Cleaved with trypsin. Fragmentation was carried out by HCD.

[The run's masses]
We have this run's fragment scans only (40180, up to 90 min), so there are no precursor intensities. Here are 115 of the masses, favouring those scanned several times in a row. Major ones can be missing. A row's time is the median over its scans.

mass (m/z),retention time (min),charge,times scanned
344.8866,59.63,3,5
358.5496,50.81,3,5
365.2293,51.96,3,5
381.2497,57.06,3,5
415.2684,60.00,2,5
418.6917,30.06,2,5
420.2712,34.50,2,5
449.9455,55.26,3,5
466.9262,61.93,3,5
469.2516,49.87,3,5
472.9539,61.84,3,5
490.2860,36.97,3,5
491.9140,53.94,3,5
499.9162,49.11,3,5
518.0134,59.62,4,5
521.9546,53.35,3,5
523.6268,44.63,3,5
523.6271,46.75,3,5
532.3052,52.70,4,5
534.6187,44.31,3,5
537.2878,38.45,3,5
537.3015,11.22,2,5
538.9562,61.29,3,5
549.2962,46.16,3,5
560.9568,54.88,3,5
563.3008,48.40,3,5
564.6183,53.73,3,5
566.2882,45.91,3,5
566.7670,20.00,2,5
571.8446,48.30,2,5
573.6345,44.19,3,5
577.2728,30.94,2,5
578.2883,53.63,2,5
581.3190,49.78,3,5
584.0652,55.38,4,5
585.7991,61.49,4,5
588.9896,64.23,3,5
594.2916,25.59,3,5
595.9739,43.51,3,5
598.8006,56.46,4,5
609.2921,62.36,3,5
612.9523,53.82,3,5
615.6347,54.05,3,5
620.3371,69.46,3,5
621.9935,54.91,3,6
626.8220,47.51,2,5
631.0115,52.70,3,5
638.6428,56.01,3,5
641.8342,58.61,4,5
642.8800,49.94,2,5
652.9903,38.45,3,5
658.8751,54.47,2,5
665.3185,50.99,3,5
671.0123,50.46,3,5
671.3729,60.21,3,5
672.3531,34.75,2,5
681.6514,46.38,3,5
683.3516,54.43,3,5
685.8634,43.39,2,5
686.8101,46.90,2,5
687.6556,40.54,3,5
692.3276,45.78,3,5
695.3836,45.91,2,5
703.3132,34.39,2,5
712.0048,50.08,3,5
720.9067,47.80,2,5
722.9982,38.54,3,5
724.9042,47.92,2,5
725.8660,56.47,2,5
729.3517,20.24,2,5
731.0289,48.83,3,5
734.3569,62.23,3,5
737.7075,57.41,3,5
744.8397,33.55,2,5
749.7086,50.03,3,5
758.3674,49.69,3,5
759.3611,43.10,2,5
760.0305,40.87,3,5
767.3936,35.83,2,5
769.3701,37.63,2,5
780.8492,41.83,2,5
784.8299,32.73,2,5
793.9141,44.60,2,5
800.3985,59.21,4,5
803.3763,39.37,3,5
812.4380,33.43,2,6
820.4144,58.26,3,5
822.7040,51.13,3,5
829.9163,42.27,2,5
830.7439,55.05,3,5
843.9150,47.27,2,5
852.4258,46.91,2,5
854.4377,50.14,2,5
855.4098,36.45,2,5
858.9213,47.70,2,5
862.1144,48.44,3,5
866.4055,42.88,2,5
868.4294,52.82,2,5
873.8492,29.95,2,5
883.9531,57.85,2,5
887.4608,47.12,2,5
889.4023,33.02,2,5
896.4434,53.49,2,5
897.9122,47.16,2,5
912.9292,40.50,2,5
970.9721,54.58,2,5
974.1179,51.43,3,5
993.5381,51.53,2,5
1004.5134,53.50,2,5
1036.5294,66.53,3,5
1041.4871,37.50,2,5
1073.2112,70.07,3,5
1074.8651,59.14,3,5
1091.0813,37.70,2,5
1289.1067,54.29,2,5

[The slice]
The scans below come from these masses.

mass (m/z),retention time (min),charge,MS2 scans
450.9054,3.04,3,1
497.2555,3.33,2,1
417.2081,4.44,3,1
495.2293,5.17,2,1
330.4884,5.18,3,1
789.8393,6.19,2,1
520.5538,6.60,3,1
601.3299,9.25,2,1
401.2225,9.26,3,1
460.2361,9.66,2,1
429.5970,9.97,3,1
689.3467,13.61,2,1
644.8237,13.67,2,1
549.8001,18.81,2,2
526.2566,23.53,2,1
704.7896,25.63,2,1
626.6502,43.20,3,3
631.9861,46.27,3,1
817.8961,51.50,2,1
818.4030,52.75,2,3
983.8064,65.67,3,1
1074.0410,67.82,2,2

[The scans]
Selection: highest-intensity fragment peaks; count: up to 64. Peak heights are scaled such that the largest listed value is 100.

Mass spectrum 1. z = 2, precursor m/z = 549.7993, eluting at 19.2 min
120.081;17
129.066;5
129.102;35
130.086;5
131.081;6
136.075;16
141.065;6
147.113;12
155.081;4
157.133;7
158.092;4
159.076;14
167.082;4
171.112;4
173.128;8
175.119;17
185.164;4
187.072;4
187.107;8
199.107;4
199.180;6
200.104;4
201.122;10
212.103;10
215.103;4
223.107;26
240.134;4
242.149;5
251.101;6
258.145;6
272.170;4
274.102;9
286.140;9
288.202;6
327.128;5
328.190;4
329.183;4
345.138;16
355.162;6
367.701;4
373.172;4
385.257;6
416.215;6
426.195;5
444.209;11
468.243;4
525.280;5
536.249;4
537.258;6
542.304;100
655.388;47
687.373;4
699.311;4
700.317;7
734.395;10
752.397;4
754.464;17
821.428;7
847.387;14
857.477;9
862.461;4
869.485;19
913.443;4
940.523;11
Peptide: ASADVLPAAQR, 99%
Fragment matches: y5 = 542.304, y6 = 655.388, y8 = 869.485, y1 = 175.119, b4 = 345.138, b2 = 159.076, b5 = 444.209, y9 = 940.523, b3-18 = 212.103, internal ADV = 286.140, internal SAD = 274.102, internal DV-28 = 187.107, a5 = 416.215, a2 = 131.081, b2-18 = 141.065, b5-18 = 426.195, b4-18 = 327.128, y5-17 = 525.280, internal SADV = 373.172, internal PAA = 240.134, internal DV = 215.103, internal AD = 187.072, internal AQ = 200.104, y1-17 = 158.092

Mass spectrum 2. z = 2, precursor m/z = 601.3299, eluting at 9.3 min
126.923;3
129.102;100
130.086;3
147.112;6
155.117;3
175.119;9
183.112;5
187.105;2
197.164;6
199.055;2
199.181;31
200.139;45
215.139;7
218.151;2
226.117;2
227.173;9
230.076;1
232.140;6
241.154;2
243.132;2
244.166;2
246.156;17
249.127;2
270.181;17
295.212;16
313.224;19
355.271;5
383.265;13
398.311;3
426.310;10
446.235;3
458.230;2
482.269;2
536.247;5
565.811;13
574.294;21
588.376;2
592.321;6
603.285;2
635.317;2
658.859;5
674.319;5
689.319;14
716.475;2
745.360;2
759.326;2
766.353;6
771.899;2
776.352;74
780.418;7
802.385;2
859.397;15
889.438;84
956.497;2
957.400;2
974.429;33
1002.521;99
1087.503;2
Peptide: AKLLSDQAEAR, 99%
Fragment matches: y9 = 1002.521, y8 = 889.438, y7 = 776.352, b2 = 200.139, y5 = 574.294, b3 = 313.224, y2 = 246.156, b3-18 = 295.212, y6 = 689.319, y10^2 = 565.811, b4 = 426.310, y1 = 175.119, precursor-18^2 = 592.321, internal KLL = 355.271, b2-17 = 183.112, y4 = 446.235, a4 = 398.311, y7-17 = 759.326, b9 = 956.497
Likely interfering peptide: IIDGGAAQQDGR, charge 2, m/z 600.80; its peaks: b2 = 227.173, y2 = 232.140, y5 = 603.285, y6 = 674.319, y7 = 745.360, y8 = 802.385, y9 = 859.397, y10 = 974.429

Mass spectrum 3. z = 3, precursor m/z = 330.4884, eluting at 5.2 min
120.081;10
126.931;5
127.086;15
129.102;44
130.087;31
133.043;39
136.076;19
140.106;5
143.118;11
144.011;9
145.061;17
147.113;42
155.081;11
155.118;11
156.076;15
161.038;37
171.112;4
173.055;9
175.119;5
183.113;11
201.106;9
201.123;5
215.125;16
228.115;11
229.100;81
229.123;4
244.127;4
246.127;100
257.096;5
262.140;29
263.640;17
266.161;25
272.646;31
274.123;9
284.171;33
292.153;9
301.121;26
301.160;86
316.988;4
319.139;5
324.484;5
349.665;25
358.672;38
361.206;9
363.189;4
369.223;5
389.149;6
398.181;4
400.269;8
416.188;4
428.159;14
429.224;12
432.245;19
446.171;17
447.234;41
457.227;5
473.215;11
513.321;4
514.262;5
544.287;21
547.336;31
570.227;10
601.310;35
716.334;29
Peptide: C[Carbamidomethyl]IDGPYHK, 99%
Fragment matches: a2 = 246.127, y5^2 = 301.160, y1-18 = 129.102, y1 = 147.113, y3 = 447.234, a1 = 133.043, y6^2 = 358.672, y5 = 601.310, y2 = 284.171, y4^2 = 272.646, y1-17 = 130.087, y6 = 716.334, y6-18^2 = 349.665, y2-18 = 266.161, y4 = 544.287, immonium Y = 136.076, b4 = 446.171, internal DG-28 = 145.061, internal GP-28 = 127.086, b4-18 = 428.159, y3-18 = 429.224, internal GP = 155.081, internal DG = 173.055, b2 = 274.123, b3 = 389.149, precursor-18^3 = 324.484, internal PYH = 398.181

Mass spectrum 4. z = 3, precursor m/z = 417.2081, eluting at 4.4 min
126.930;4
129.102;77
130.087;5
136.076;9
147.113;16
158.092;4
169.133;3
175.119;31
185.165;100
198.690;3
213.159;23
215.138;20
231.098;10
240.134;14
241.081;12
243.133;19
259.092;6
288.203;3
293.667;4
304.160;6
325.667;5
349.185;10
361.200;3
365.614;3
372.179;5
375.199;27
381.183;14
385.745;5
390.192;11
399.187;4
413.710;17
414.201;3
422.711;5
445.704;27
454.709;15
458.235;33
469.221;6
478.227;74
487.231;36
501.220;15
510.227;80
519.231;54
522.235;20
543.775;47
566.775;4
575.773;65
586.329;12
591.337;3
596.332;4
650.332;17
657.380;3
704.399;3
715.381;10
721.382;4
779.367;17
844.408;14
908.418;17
Peptide: VLEEEKM[Oxidation]AER, 99%
Fragment matches: a2 = 185.165, y8-18^2 = 510.227, y9^2 = 575.773, y8^2 = 519.231, y9-64^2 = 543.775, y8-64^2 = 487.231, y4-64 = 458.235, y1 = 175.119, y3 = 375.199, y7-18^2 = 445.704, b2 = 213.159, y4 = 522.235, internal LE-28 = 215.138, internal LE = 243.133, y5 = 650.332, y7 = 908.418, y6 = 779.367, y7^2 = 454.709, internal LEEE = 501.220, y6-18^2 = 381.183, internal EE-18 = 241.081, y5-64 = 586.329, y6^2 = 390.192, internal EE-28 = 231.098, internal EE = 259.092, y2 = 304.160, y5^2 = 325.667, y7-64^2 = 422.711, y1-17 = 158.092, y5-64^2 = 293.667, y9-18^2 = 566.775

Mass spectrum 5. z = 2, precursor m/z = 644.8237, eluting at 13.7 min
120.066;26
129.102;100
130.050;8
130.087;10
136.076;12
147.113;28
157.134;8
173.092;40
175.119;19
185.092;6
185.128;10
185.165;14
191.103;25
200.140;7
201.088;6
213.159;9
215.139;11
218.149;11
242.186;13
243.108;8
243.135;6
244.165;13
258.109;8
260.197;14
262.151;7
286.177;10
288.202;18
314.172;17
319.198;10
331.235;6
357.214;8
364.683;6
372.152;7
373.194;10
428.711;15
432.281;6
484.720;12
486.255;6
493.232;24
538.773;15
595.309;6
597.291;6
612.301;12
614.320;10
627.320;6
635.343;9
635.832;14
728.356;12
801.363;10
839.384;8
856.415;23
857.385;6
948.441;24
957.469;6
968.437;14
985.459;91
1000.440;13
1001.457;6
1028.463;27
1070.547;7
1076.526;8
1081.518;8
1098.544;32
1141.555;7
Peptide: KIDEQNQEIAT, 99%
Fragment matches: b8 = 985.459, y2-18 = 173.092, b9 = 1098.544, y1 = 120.066, y2 = 191.103, b8^2 = 493.232, b7 = 856.415, internal EIA = 314.172, b7^2 = 428.711, b8-17 = 968.437, b2 = 242.186, b6 = 728.356, b8-17^2 = 484.720, internal EI-28 = 215.139, y3-18 = 286.177, b5 = 614.320, internal IA = 185.128, b9-17 = 1081.518, internal EQ = 258.109, b3 = 357.214, internal IA-28 = 157.134, internal QN = 243.108, b7-17 = 839.384, internal EQN = 372.152, a9 = 1070.547, b4 = 486.255, b6^2 = 364.683, internal EI = 243.135, a8 = 957.469, b5-17 = 597.291

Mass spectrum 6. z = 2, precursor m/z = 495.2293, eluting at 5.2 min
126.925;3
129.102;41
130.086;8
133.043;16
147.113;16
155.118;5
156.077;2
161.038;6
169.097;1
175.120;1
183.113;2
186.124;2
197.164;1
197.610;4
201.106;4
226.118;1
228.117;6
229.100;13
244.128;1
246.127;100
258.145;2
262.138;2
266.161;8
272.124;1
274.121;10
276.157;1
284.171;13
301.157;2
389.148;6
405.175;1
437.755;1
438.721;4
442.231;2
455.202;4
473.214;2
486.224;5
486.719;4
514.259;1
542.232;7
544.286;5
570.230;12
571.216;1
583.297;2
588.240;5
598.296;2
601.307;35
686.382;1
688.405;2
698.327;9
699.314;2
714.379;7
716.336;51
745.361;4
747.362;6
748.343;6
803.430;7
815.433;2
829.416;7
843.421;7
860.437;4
Same neutral mass as scan 3, at another charge and at about the same time. The peaks in common include that scan's b2, b3, y1, y2, y4, y5, y5^2 and y6.
Peptide: C[Carbamidomethyl]IDGPYHK, 99%
Fragment matches: a2 = 246.127, y6 = 716.336, y1-18 = 129.102, y5 = 601.307, y1 = 147.113, a1 = 133.043, y2 = 284.171, b2 = 274.121, y6-18 = 698.327, y1-17 = 130.086, y2-18 = 266.161, y7 = 829.416, b3 = 389.148, y4 = 544.286, precursor-18^2 = 486.224, precursor-17^2 = 486.719, internal GPYH = 455.202, y5^2 = 301.157, y6-17 = 699.314

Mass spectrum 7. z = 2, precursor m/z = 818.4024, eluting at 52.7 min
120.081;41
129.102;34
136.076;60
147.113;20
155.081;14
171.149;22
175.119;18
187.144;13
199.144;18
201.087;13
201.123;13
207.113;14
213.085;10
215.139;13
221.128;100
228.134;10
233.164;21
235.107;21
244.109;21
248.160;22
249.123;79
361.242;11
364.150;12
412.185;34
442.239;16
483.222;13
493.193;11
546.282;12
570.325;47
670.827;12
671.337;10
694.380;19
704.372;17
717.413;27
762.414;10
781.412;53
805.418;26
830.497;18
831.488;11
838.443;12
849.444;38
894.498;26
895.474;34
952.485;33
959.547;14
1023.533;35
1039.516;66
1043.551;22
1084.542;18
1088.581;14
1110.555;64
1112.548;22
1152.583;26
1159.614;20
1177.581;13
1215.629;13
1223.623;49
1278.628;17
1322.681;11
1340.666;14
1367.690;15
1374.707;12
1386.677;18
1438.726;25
Peptide: TFYAEEISSM[Oxidation]VLTK via the M+1 peak, 99%
Fragment matches: a2 = 221.128, b2 = 249.123, immonium Y = 136.076, y7 = 781.412, y11 = 1223.623, immonium F = 120.081, y9 = 1023.533, y1-18 = 129.102, b3 = 412.185, y7-64 = 717.413, y10 = 1152.583, y8 = 894.498, y2 = 248.160, y11-64 = 1159.614, y1 = 147.113, y6 = 694.380, y8-64 = 830.497, y12 = 1386.677, y10-64 = 1088.581, b4 = 483.222, internal YAE = 364.150, internal YAEE = 493.193, y12-64 = 1322.681, y3 = 361.242

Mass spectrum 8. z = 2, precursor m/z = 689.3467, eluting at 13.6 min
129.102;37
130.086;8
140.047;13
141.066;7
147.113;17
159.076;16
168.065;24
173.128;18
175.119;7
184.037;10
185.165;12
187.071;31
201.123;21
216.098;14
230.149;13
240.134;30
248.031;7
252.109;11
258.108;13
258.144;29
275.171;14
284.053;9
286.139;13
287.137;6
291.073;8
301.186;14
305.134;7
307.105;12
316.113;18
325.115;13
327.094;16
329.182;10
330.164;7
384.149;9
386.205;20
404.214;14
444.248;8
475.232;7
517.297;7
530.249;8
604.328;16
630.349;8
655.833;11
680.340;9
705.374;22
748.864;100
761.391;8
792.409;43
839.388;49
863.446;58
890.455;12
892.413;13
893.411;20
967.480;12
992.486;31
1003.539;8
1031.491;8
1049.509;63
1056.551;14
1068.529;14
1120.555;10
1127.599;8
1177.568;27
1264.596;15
Peptide: LSGAGEASTSIEQK, 75% or another sequence or form, 25%
Fragment matches: y10 = 1049.509, y8 = 863.446, y7 = 792.409, y1-18 = 129.102, y9 = 992.486, internal GE = 187.071, b3-18 = 240.134, b3 = 258.144, y12 = 1177.568, y6 = 705.374, b2 = 201.123, b5 = 386.205, a2 = 173.128, y1 = 147.113, y5 = 604.328, internal AS = 159.076, y13 = 1264.596, a4 = 301.186, y3 = 404.214, y2 = 275.171, internal SGA = 216.098, a3 = 230.149, internal EQ = 258.108, y11 = 1120.555, b4 = 329.182, precursor-18^2 = 680.340, y1-17 = 130.086, y10-18 = 1031.491, y4 = 517.297, internal SIE = 330.164, internal AS-18 = 141.066

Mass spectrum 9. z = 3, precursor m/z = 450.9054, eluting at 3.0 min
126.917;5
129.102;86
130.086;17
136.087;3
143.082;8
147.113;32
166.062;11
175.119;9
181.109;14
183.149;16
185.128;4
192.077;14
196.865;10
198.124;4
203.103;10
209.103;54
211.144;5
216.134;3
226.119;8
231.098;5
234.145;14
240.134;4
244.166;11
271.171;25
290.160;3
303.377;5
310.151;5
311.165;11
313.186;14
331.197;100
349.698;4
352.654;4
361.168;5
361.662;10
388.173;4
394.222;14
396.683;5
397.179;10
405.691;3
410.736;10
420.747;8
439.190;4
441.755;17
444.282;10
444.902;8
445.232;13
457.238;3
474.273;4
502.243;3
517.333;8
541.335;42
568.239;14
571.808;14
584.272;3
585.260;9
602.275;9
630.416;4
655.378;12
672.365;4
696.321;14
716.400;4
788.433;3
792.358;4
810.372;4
Peptide: AHTEEKNPLPSK, 99%
Fragment matches: y3 = 331.197, y1-18 = 129.102, b2 = 209.103, y5 = 541.335, y1 = 147.113, y5^2 = 271.171, y1-17 = 130.086, internal PL-28 = 183.149, y10^2 = 571.808, y2 = 234.145, a2 = 181.109, y3-18 = 313.186, b5 = 568.239, precursor-17^3 = 445.232, y6 = 655.378, internal TE-28 = 203.103, b7-17^2 = 397.179, y4 = 444.282, precursor-18^3 = 444.902, internal PL = 211.144, b3 = 310.151, internal TE = 231.098, b7-18^2 = 396.683, b4 = 439.190, b7-18 = 792.358, b7 = 810.372, b7^2 = 405.691, b9-17^2 = 502.243, y2-18 = 216.134

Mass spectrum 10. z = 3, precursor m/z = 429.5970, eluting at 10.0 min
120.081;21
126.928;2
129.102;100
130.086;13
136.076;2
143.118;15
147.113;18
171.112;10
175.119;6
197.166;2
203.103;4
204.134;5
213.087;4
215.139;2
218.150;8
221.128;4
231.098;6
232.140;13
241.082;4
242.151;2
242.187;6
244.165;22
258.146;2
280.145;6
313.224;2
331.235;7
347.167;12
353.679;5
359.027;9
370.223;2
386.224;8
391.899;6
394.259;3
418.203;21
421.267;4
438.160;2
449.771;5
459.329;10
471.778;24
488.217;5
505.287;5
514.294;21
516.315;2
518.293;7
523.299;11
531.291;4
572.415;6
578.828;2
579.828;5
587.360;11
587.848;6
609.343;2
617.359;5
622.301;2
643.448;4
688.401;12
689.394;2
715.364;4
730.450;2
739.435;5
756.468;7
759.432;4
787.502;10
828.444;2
Peptide: LKEEGSAIKLAK, 90%
Fragment matches: y1-18 = 129.102, y10-18^2 = 514.294, y1 = 147.113, y1-17 = 130.086, y10^2 = 523.299, y8 = 787.502, y4 = 459.329, y2 = 218.150, y3 = 331.235, y11^3 = 391.899, y5 = 572.415, b2 = 242.187, y9-18^2 = 449.771, b7 = 715.364, y6 = 643.448, y8^2 = 394.259, y3-18 = 313.224, b8 = 828.444, y11-17^2 = 578.828

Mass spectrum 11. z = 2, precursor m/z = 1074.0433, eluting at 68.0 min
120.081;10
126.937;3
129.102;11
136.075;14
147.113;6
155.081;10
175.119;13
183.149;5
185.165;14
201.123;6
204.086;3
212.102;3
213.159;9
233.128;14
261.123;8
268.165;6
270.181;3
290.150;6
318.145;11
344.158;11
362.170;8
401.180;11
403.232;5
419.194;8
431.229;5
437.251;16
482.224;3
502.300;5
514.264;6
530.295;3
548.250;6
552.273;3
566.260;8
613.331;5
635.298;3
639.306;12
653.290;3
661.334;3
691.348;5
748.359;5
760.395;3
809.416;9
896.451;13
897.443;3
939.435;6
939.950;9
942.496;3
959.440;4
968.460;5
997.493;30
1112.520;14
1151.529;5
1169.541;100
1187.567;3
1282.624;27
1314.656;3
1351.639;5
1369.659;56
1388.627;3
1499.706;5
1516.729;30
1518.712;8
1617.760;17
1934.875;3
Peptide: VLGPYTFSIGDTSGLSDYVR, 90%
Fragment matches: y11 = 1169.541, y13 = 1369.659, y14 = 1516.729, y9 = 997.493, y12 = 1282.624, y15 = 1617.760, y3 = 437.251, immonium Y = 136.075, a2 = 185.165, y10 = 1112.520, internal PY-28 = 233.128, y1 = 175.119, y8 = 896.451, y5 = 639.306, internal PYT-18 = 344.158, internal GPY = 318.145, immonium F = 120.081, internal GP = 155.081, y7 = 809.416, b2 = 213.159, internal PYT = 362.170, internal PY = 261.123, internal GPYT = 419.194, internal SI = 201.123, y17^2 = 939.435, internal LGP = 268.165, y10-17^2 = 548.250, y11-18 = 1151.529, b6-18 = 613.331, internal LGPY = 431.229, y14-17 = 1499.706, a5 = 502.300, y13-18 = 1351.639, y18-17^2 = 959.440, b3 = 270.181, y4 = 552.273, b5 = 530.295, b7-18 = 760.395

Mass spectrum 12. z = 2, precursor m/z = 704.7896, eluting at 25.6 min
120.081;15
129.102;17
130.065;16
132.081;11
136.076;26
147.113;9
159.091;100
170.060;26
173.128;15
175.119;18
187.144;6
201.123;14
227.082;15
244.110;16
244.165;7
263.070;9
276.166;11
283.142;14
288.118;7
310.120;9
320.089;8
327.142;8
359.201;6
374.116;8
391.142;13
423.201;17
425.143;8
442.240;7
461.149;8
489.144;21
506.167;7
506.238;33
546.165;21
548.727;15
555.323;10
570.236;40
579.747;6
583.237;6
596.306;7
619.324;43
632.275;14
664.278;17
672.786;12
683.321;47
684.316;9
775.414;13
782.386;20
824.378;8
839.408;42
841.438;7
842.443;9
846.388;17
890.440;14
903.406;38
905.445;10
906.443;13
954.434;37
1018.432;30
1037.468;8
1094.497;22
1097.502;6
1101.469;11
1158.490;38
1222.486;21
Peptide: WGM[Oxidation]DGYIMM[Dioxidation]TR, 60% or WGM[Oxidation]DGYIM[Dioxidation]MTR, 25%
Fragment matches (best match): immonium W = 159.091, y5 = 683.321, y4 = 570.236, y10-64 = 1158.490, y7 = 903.406, y8 = 1018.432, immonium Y = 136.076, y10 = 1222.486, y1 = 175.119, y6 = 846.388, b2 = 244.110, b3 = 391.142, precursor-64^2 = 672.786, y9-64 = 1101.469, y2 = 276.166, b3-64 = 327.142, internal GM[Oxidation]D = 320.089, b4 = 506.167, y9^2 = 583.237

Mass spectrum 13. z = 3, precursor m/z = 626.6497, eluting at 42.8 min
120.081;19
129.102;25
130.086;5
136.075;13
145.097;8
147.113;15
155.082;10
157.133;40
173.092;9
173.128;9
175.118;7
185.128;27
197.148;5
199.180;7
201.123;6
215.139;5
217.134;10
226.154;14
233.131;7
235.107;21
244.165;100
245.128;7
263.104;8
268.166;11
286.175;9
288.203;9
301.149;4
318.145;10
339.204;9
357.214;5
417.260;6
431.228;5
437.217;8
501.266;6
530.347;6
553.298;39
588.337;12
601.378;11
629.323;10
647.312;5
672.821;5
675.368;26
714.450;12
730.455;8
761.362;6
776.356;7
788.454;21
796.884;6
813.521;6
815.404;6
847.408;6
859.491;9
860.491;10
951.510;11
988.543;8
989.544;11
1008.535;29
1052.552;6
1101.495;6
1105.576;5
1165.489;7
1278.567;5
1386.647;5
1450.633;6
Peptide: ALTAIDKM[Oxidation]IEM[Oxidation]GAAADPK, 99%
Fragment matches: y2 = 244.165, a2 = 157.133, b2 = 185.128, y1-18 = 129.102, y1 = 147.113, y2-18 = 226.154, b3-18 = 268.166, y7 = 629.323, b4-18 = 339.204, b3 = 286.175, y8 = 776.356, y15^2 = 796.884, y14^2 = 761.362, y16-64^2 = 815.404, y16^2 = 847.408, y5 = 501.266, b4 = 357.214, y12^2 = 647.312, y1-17 = 130.086

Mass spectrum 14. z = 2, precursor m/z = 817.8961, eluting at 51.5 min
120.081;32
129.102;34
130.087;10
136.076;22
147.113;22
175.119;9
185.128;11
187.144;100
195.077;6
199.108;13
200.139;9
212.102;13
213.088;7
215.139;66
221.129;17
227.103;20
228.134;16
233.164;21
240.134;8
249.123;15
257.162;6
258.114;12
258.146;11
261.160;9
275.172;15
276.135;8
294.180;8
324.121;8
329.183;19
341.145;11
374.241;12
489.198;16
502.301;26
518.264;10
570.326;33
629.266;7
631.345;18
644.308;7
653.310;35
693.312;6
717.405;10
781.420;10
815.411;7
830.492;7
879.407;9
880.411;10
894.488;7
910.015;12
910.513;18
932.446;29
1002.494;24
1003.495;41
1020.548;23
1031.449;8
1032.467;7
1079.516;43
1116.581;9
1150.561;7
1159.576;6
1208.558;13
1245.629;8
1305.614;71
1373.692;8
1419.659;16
Peptide: TLNPEFDWEGAVQK via the M+1 peak, 90%
Fragment matches: a2 = 187.144, y11 = 1305.614, b2 = 215.139, y9 = 1079.516, y11^2 = 653.310, y1-18 = 129.102, immonium F = 120.081, y8 = 932.446, y5 = 502.301, y1 = 147.113, internal PE = 227.103, b3 = 329.183, y6 = 631.345, internal PEFD = 489.198, y12 = 1419.659, internal LN = 228.134, y2 = 275.172, y10 = 1208.558, internal PE-28 = 199.108, internal NP = 212.102, y3 = 374.241, y2-17 = 258.146, internal NPE = 341.145, y1-17 = 130.087, internal LN-28 = 200.139, y11-18^2 = 644.308, y2-18 = 257.162

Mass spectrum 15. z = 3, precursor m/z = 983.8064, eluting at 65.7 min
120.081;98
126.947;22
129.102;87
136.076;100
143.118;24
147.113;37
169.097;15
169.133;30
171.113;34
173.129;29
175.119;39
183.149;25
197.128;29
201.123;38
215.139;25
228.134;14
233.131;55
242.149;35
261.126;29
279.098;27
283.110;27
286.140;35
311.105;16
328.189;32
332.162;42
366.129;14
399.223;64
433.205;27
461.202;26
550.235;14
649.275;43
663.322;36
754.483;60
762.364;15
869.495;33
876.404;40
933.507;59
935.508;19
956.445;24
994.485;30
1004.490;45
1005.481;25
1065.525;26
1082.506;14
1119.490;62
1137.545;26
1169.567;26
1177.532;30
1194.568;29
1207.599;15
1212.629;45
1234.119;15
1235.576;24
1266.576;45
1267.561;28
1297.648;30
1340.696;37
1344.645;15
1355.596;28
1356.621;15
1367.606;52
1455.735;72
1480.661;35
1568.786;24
Peptide: YDSLVDEYNKQILTFDQNLTDEER via the M+1 peak, 90%
Fragment matches: immonium Y = 136.076, immonium F = 120.081, y9 = 1119.490, y11 = 1367.606, y5 = 649.275, y7 = 876.404, y1 = 175.119, internal LVD = 328.189, y19-17^2 = 1177.532, b11 = 1355.596, b2 = 279.098, y3 = 433.205, b4-18 = 461.202, y20^2 = 1235.576, y6 = 762.364, b3 = 366.129

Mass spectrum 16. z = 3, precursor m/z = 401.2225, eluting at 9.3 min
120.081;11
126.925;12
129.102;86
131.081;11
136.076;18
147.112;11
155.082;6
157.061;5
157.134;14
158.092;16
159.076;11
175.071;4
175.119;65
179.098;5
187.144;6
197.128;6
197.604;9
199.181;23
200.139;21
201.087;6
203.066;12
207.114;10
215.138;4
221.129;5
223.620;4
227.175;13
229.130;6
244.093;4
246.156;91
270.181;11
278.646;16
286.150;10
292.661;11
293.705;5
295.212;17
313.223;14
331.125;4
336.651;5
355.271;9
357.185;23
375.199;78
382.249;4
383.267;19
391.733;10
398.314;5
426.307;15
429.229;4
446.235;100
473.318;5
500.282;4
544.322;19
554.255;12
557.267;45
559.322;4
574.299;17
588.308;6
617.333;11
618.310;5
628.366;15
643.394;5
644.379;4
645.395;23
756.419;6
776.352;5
Same neutral mass as scan 2, at another charge and at about the same time. Shared peaks include scan 2's b2, b3, b4, y1, y2, y4, y5 and y7.
Peptide: AKLLSDQAEAR, 99%
Fragment matches: y4 = 446.235, y2 = 246.156, y3 = 375.199, y1 = 175.119, y5-17 = 557.267, internal LL-28 = 199.181, y3-18 = 357.185, b2 = 200.139, y5 = 574.299, b3-18 = 295.212, y5-18^2 = 278.646, y1-17 = 158.092, b4 = 426.307, b6 = 628.366, b3 = 313.223, internal LL = 227.175, internal SD = 203.066, internal KLL = 355.271, internal AE = 201.087, b7 = 756.419, y2-17 = 229.130, y7 = 776.352, y6-17^2 = 336.651, y3-18^2 = 179.098, a4 = 398.314, internal SDQ = 331.125, y4^2 = 223.620, internal DQ = 244.093, internal SD-28 = 175.071

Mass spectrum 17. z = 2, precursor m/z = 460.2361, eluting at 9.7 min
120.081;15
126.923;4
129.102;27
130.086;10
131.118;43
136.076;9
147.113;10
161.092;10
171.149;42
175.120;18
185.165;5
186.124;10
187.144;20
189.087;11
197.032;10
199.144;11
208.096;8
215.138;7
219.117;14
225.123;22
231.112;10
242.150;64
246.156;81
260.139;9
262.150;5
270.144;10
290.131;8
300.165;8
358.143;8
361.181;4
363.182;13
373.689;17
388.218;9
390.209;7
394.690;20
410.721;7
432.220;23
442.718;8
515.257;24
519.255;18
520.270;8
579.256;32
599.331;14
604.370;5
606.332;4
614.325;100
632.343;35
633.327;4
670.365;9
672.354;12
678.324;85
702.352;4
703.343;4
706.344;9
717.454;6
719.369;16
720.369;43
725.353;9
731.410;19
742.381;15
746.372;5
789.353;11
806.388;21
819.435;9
Peptide: IQVM[Oxidation]ADAR, 99%
Fragment matches: y6-64 = 614.325, y6 = 678.324, y2 = 246.156, b2 = 242.150, y5 = 579.256, y5-64 = 515.257, y4 = 432.220, b2-17 = 225.123, y7 = 806.388, y7-18^2 = 394.690, y1 = 175.120, y7-64 = 742.381, y7-17 = 789.353, y5^2 = 290.131, y3 = 361.181

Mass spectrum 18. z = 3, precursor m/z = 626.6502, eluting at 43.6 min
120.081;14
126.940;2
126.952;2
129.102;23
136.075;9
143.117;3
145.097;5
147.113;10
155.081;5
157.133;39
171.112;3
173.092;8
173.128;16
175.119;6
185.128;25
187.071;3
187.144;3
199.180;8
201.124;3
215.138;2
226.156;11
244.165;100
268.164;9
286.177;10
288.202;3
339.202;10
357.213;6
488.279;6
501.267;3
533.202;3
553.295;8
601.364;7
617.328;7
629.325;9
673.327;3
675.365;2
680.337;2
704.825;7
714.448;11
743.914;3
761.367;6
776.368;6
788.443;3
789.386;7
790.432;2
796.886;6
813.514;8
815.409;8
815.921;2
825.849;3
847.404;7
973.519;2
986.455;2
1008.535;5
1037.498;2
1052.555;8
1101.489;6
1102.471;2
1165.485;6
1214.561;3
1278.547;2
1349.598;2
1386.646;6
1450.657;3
The same precursor as scan 13. Recurring here: scan 13's b4, y1, y2, y5, y7, y14^2, y15^2 and y16^2.
Peptide: ALTAIDKM[Oxidation]IEM[Oxidation]GAAADPK, 99%
Fragment matches: y2 = 244.165, a2 = 157.133, b2 = 185.128, y1-18 = 129.102, y2-18 = 226.156, y1 = 147.113, b3 = 286.177, b4-18 = 339.202, b3-18 = 268.164, y7 = 629.325, y16-64^2 = 815.409, internal TA = 173.092, y16^2 = 847.404, y13^2 = 704.825, y14^2 = 761.367, b4 = 357.213, y15^2 = 796.886, internal TA-18 = 155.081, internal TA-28 = 145.097, y5 = 501.267, internal LT-28 = 187.144, internal AD = 187.071, internal LT = 215.138, b13-18^2 = 680.337

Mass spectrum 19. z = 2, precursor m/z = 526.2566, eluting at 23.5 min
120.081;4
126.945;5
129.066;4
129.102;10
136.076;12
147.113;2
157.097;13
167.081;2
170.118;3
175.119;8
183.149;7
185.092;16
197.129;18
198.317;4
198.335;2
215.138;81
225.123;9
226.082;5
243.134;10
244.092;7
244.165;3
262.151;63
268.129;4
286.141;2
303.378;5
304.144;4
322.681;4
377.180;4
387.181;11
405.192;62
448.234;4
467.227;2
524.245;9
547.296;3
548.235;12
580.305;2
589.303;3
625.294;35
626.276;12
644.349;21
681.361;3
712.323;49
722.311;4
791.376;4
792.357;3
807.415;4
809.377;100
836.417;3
Peptide: EIPSTFDSR, 99%
Fragment matches: y7 = 809.377, a2 = 215.138, y2 = 262.151, y7^2 = 405.192, y6 = 712.323, y5 = 625.294, internal PS = 185.092, internal PS-28 = 157.097, internal PSTFD = 548.235, b2 = 243.134, y4 = 524.245, b2-18 = 225.123, y1 = 175.119, y5-18^2 = 304.144, y3 = 377.180, internal PST-18 = 268.129, immonium F = 120.081, y7-18 = 791.376, y7-17 = 792.357, internal PS-18 = 167.081, internal PST = 286.141

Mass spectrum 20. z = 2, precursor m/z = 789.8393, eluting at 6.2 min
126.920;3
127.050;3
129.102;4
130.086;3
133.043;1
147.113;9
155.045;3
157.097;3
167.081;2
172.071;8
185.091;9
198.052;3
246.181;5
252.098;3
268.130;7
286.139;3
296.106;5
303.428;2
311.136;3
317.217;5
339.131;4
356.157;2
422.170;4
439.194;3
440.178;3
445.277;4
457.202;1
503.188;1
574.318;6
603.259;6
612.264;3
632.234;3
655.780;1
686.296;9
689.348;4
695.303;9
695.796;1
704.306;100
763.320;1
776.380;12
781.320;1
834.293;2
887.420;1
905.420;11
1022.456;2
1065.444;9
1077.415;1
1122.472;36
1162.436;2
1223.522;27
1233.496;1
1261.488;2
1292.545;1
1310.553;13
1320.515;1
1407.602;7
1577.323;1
Peptide: GNPSTGC[Carbamidomethyl]ESDEQAVK, 99%
Fragment matches: y13^2 = 704.306, y10 = 1122.472, y11 = 1223.522, y12 = 1310.553, y7 = 776.380, y8 = 905.420, y9 = 1065.444, internal PS = 185.091, y13-18^2 = 695.303, y1 = 147.113, b2 = 172.071, internal PST-18 = 268.130, y13 = 1407.602, y5 = 574.318, y11-18^2 = 603.259, y2 = 246.181, y3 = 317.217, y6 = 689.348, y4 = 445.277, b4-17 = 339.131, y1-18 = 129.102, internal PS-28 = 157.097, y11^2 = 612.264, b3-17 = 252.098, b5-17 = 440.178, internal PSTGC[Carbamidomethyl]E = 632.234, b2-17 = 155.045, b5-18 = 439.194, internal PST = 286.139, y1-17 = 130.086, internal PS-18 = 167.081, b4 = 356.157, internal PSTGC[Carbamidomethyl] = 503.188, y13-17^2 = 695.796, y12-18 = 1292.545, y12^2 = 655.780, immonium C(cam) = 133.043, b5 = 457.202, precursor-17^2 = 781.320

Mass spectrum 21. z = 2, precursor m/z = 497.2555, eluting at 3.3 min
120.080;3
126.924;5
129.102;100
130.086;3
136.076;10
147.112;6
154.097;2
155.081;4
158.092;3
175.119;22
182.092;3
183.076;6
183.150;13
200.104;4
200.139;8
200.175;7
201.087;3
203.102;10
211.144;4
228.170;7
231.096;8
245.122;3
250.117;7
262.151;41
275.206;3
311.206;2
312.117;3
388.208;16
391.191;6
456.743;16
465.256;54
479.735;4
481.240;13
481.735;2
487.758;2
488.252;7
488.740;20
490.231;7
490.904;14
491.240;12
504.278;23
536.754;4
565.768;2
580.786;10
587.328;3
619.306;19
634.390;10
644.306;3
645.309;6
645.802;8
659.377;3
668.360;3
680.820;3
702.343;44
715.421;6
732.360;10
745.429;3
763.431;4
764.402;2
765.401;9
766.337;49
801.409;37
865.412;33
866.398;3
Peptide: KVM[Oxidation]DLESR, 99%
Fragment matches: precursor-64^2 = 465.256, y6 = 766.337, y6-64 = 702.343, y2 = 262.151, y7-64 = 801.409, y7 = 865.412, y4 = 504.278, y1 = 175.119, precursor-17^2 = 488.740, y5 = 619.306, b6 = 732.360, a2 = 200.175, precursor-18^2 = 488.252, b2 = 228.170, b4 = 490.231, y3 = 391.191, b2-17 = 211.144, y1-17 = 158.092, y2-17 = 245.122, b6-64 = 668.360, b3-64 = 311.206

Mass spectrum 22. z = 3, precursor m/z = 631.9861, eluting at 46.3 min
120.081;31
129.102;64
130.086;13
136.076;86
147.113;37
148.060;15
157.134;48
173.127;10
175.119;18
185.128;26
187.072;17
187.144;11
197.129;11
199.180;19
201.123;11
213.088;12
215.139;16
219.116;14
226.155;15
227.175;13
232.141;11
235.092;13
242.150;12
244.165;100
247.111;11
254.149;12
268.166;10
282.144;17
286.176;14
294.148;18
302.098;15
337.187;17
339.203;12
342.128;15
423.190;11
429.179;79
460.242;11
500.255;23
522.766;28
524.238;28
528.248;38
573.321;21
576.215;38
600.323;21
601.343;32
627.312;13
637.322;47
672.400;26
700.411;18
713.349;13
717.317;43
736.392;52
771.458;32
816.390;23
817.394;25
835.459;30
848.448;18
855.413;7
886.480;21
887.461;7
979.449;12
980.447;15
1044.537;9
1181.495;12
Peptide: ALTAIDKM[Oxidation]IEM[Dioxidation]GAAADPK, 40% or another sequence or form, 60%
Fragment matches: y2 = 244.165, y1-18 = 129.102, a2 = 157.134, y1 = 147.113, b2 = 185.128, y2-18 = 226.155, b3 = 286.176, y1-17 = 130.086, b4-18 = 339.203, b3-18 = 268.166, y16^2 = 855.413

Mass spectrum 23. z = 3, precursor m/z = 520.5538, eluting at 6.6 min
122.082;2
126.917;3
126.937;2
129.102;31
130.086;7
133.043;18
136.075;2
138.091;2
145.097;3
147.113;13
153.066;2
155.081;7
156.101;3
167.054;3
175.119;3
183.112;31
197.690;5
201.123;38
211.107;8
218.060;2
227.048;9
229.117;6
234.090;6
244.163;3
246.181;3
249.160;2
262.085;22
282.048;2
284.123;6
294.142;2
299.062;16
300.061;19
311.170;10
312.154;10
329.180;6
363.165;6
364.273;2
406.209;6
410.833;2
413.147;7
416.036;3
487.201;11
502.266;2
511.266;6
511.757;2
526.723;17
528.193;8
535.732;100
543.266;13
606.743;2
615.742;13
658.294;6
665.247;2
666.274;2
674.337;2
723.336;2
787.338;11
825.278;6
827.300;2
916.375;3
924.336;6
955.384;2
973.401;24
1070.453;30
Peptide: EVTC[Carbamidomethyl]PGEEDHC[Carbamidomethyl]VK, 99%
Fragment matches: y9^2 = 535.732, a2 = 201.123, y1-18 = 129.102, y9 = 1070.453, y8 = 973.401, internal TC[Carbamidomethyl] = 262.085, immonium C(cam) = 133.043, y9-18^2 = 526.723, y4 = 543.266, y1 = 147.113, y10^2 = 615.742, y8^2 = 487.201, y6 = 787.338, b3-18 = 312.154, internal PGEED = 528.193, b2-18 = 211.107, internal PG = 155.081, y1-17 = 130.086, internal TC[Carbamidomethyl]-28 = 234.090, y5 = 658.294, y3 = 406.209, b2 = 229.117, internal PGE = 284.123, y2 = 246.181, y7 = 916.375, internal PGEEDH = 665.247, y8-18 = 955.384, y10^3 = 410.833, y10-18^2 = 606.743, y11^2 = 666.274

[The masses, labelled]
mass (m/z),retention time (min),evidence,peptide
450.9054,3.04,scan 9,AHTEEKNPLPSK
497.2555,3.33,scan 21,KVM[Oxidation]DLESR
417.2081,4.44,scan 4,VLEEEKM[Oxidation]AER
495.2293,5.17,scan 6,C[Carbamidomethyl]IDGPYHK
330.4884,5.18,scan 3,C[Carbamidomethyl]IDGPYHK
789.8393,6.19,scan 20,GNPSTGC[Carbamidomethyl]ESDEQAVK
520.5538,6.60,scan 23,EVTC[Carbamidomethyl]PGEEDHC[Carbamidomethyl]VK
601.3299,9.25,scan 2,AKLLSDQAEAR
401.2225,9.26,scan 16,AKLLSDQAEAR
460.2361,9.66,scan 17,IQVM[Oxidation]ADAR
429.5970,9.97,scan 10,LKEEGSAIKLAK
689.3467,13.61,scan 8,LSGAGEASTSIEQK (uncertain)
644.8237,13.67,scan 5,KIDEQNQEIAT
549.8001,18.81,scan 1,ASADVLPAAQR
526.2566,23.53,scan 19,EIPSTFDSR
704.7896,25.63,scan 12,WGM[Oxidation]DGYIMM[Dioxidation]TR (site uncertain)
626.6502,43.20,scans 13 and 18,ALTAIDKM[Oxidation]IEM[Oxidation]GAAADPK
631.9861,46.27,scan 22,ALTAIDKM[Oxidation]IEM[Dioxidation]GAAADPK (only a guess)
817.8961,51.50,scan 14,TLNPEFDWEGAVQK via the M+1 peak
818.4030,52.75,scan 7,TFYAEEISSM[Oxidation]VLTK via the M+1 peak
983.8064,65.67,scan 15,YDSLVDEYNKQILTFDQNLTDEER via the M+1 peak
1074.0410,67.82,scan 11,VLGPYTFSIGDTSGLSDYVR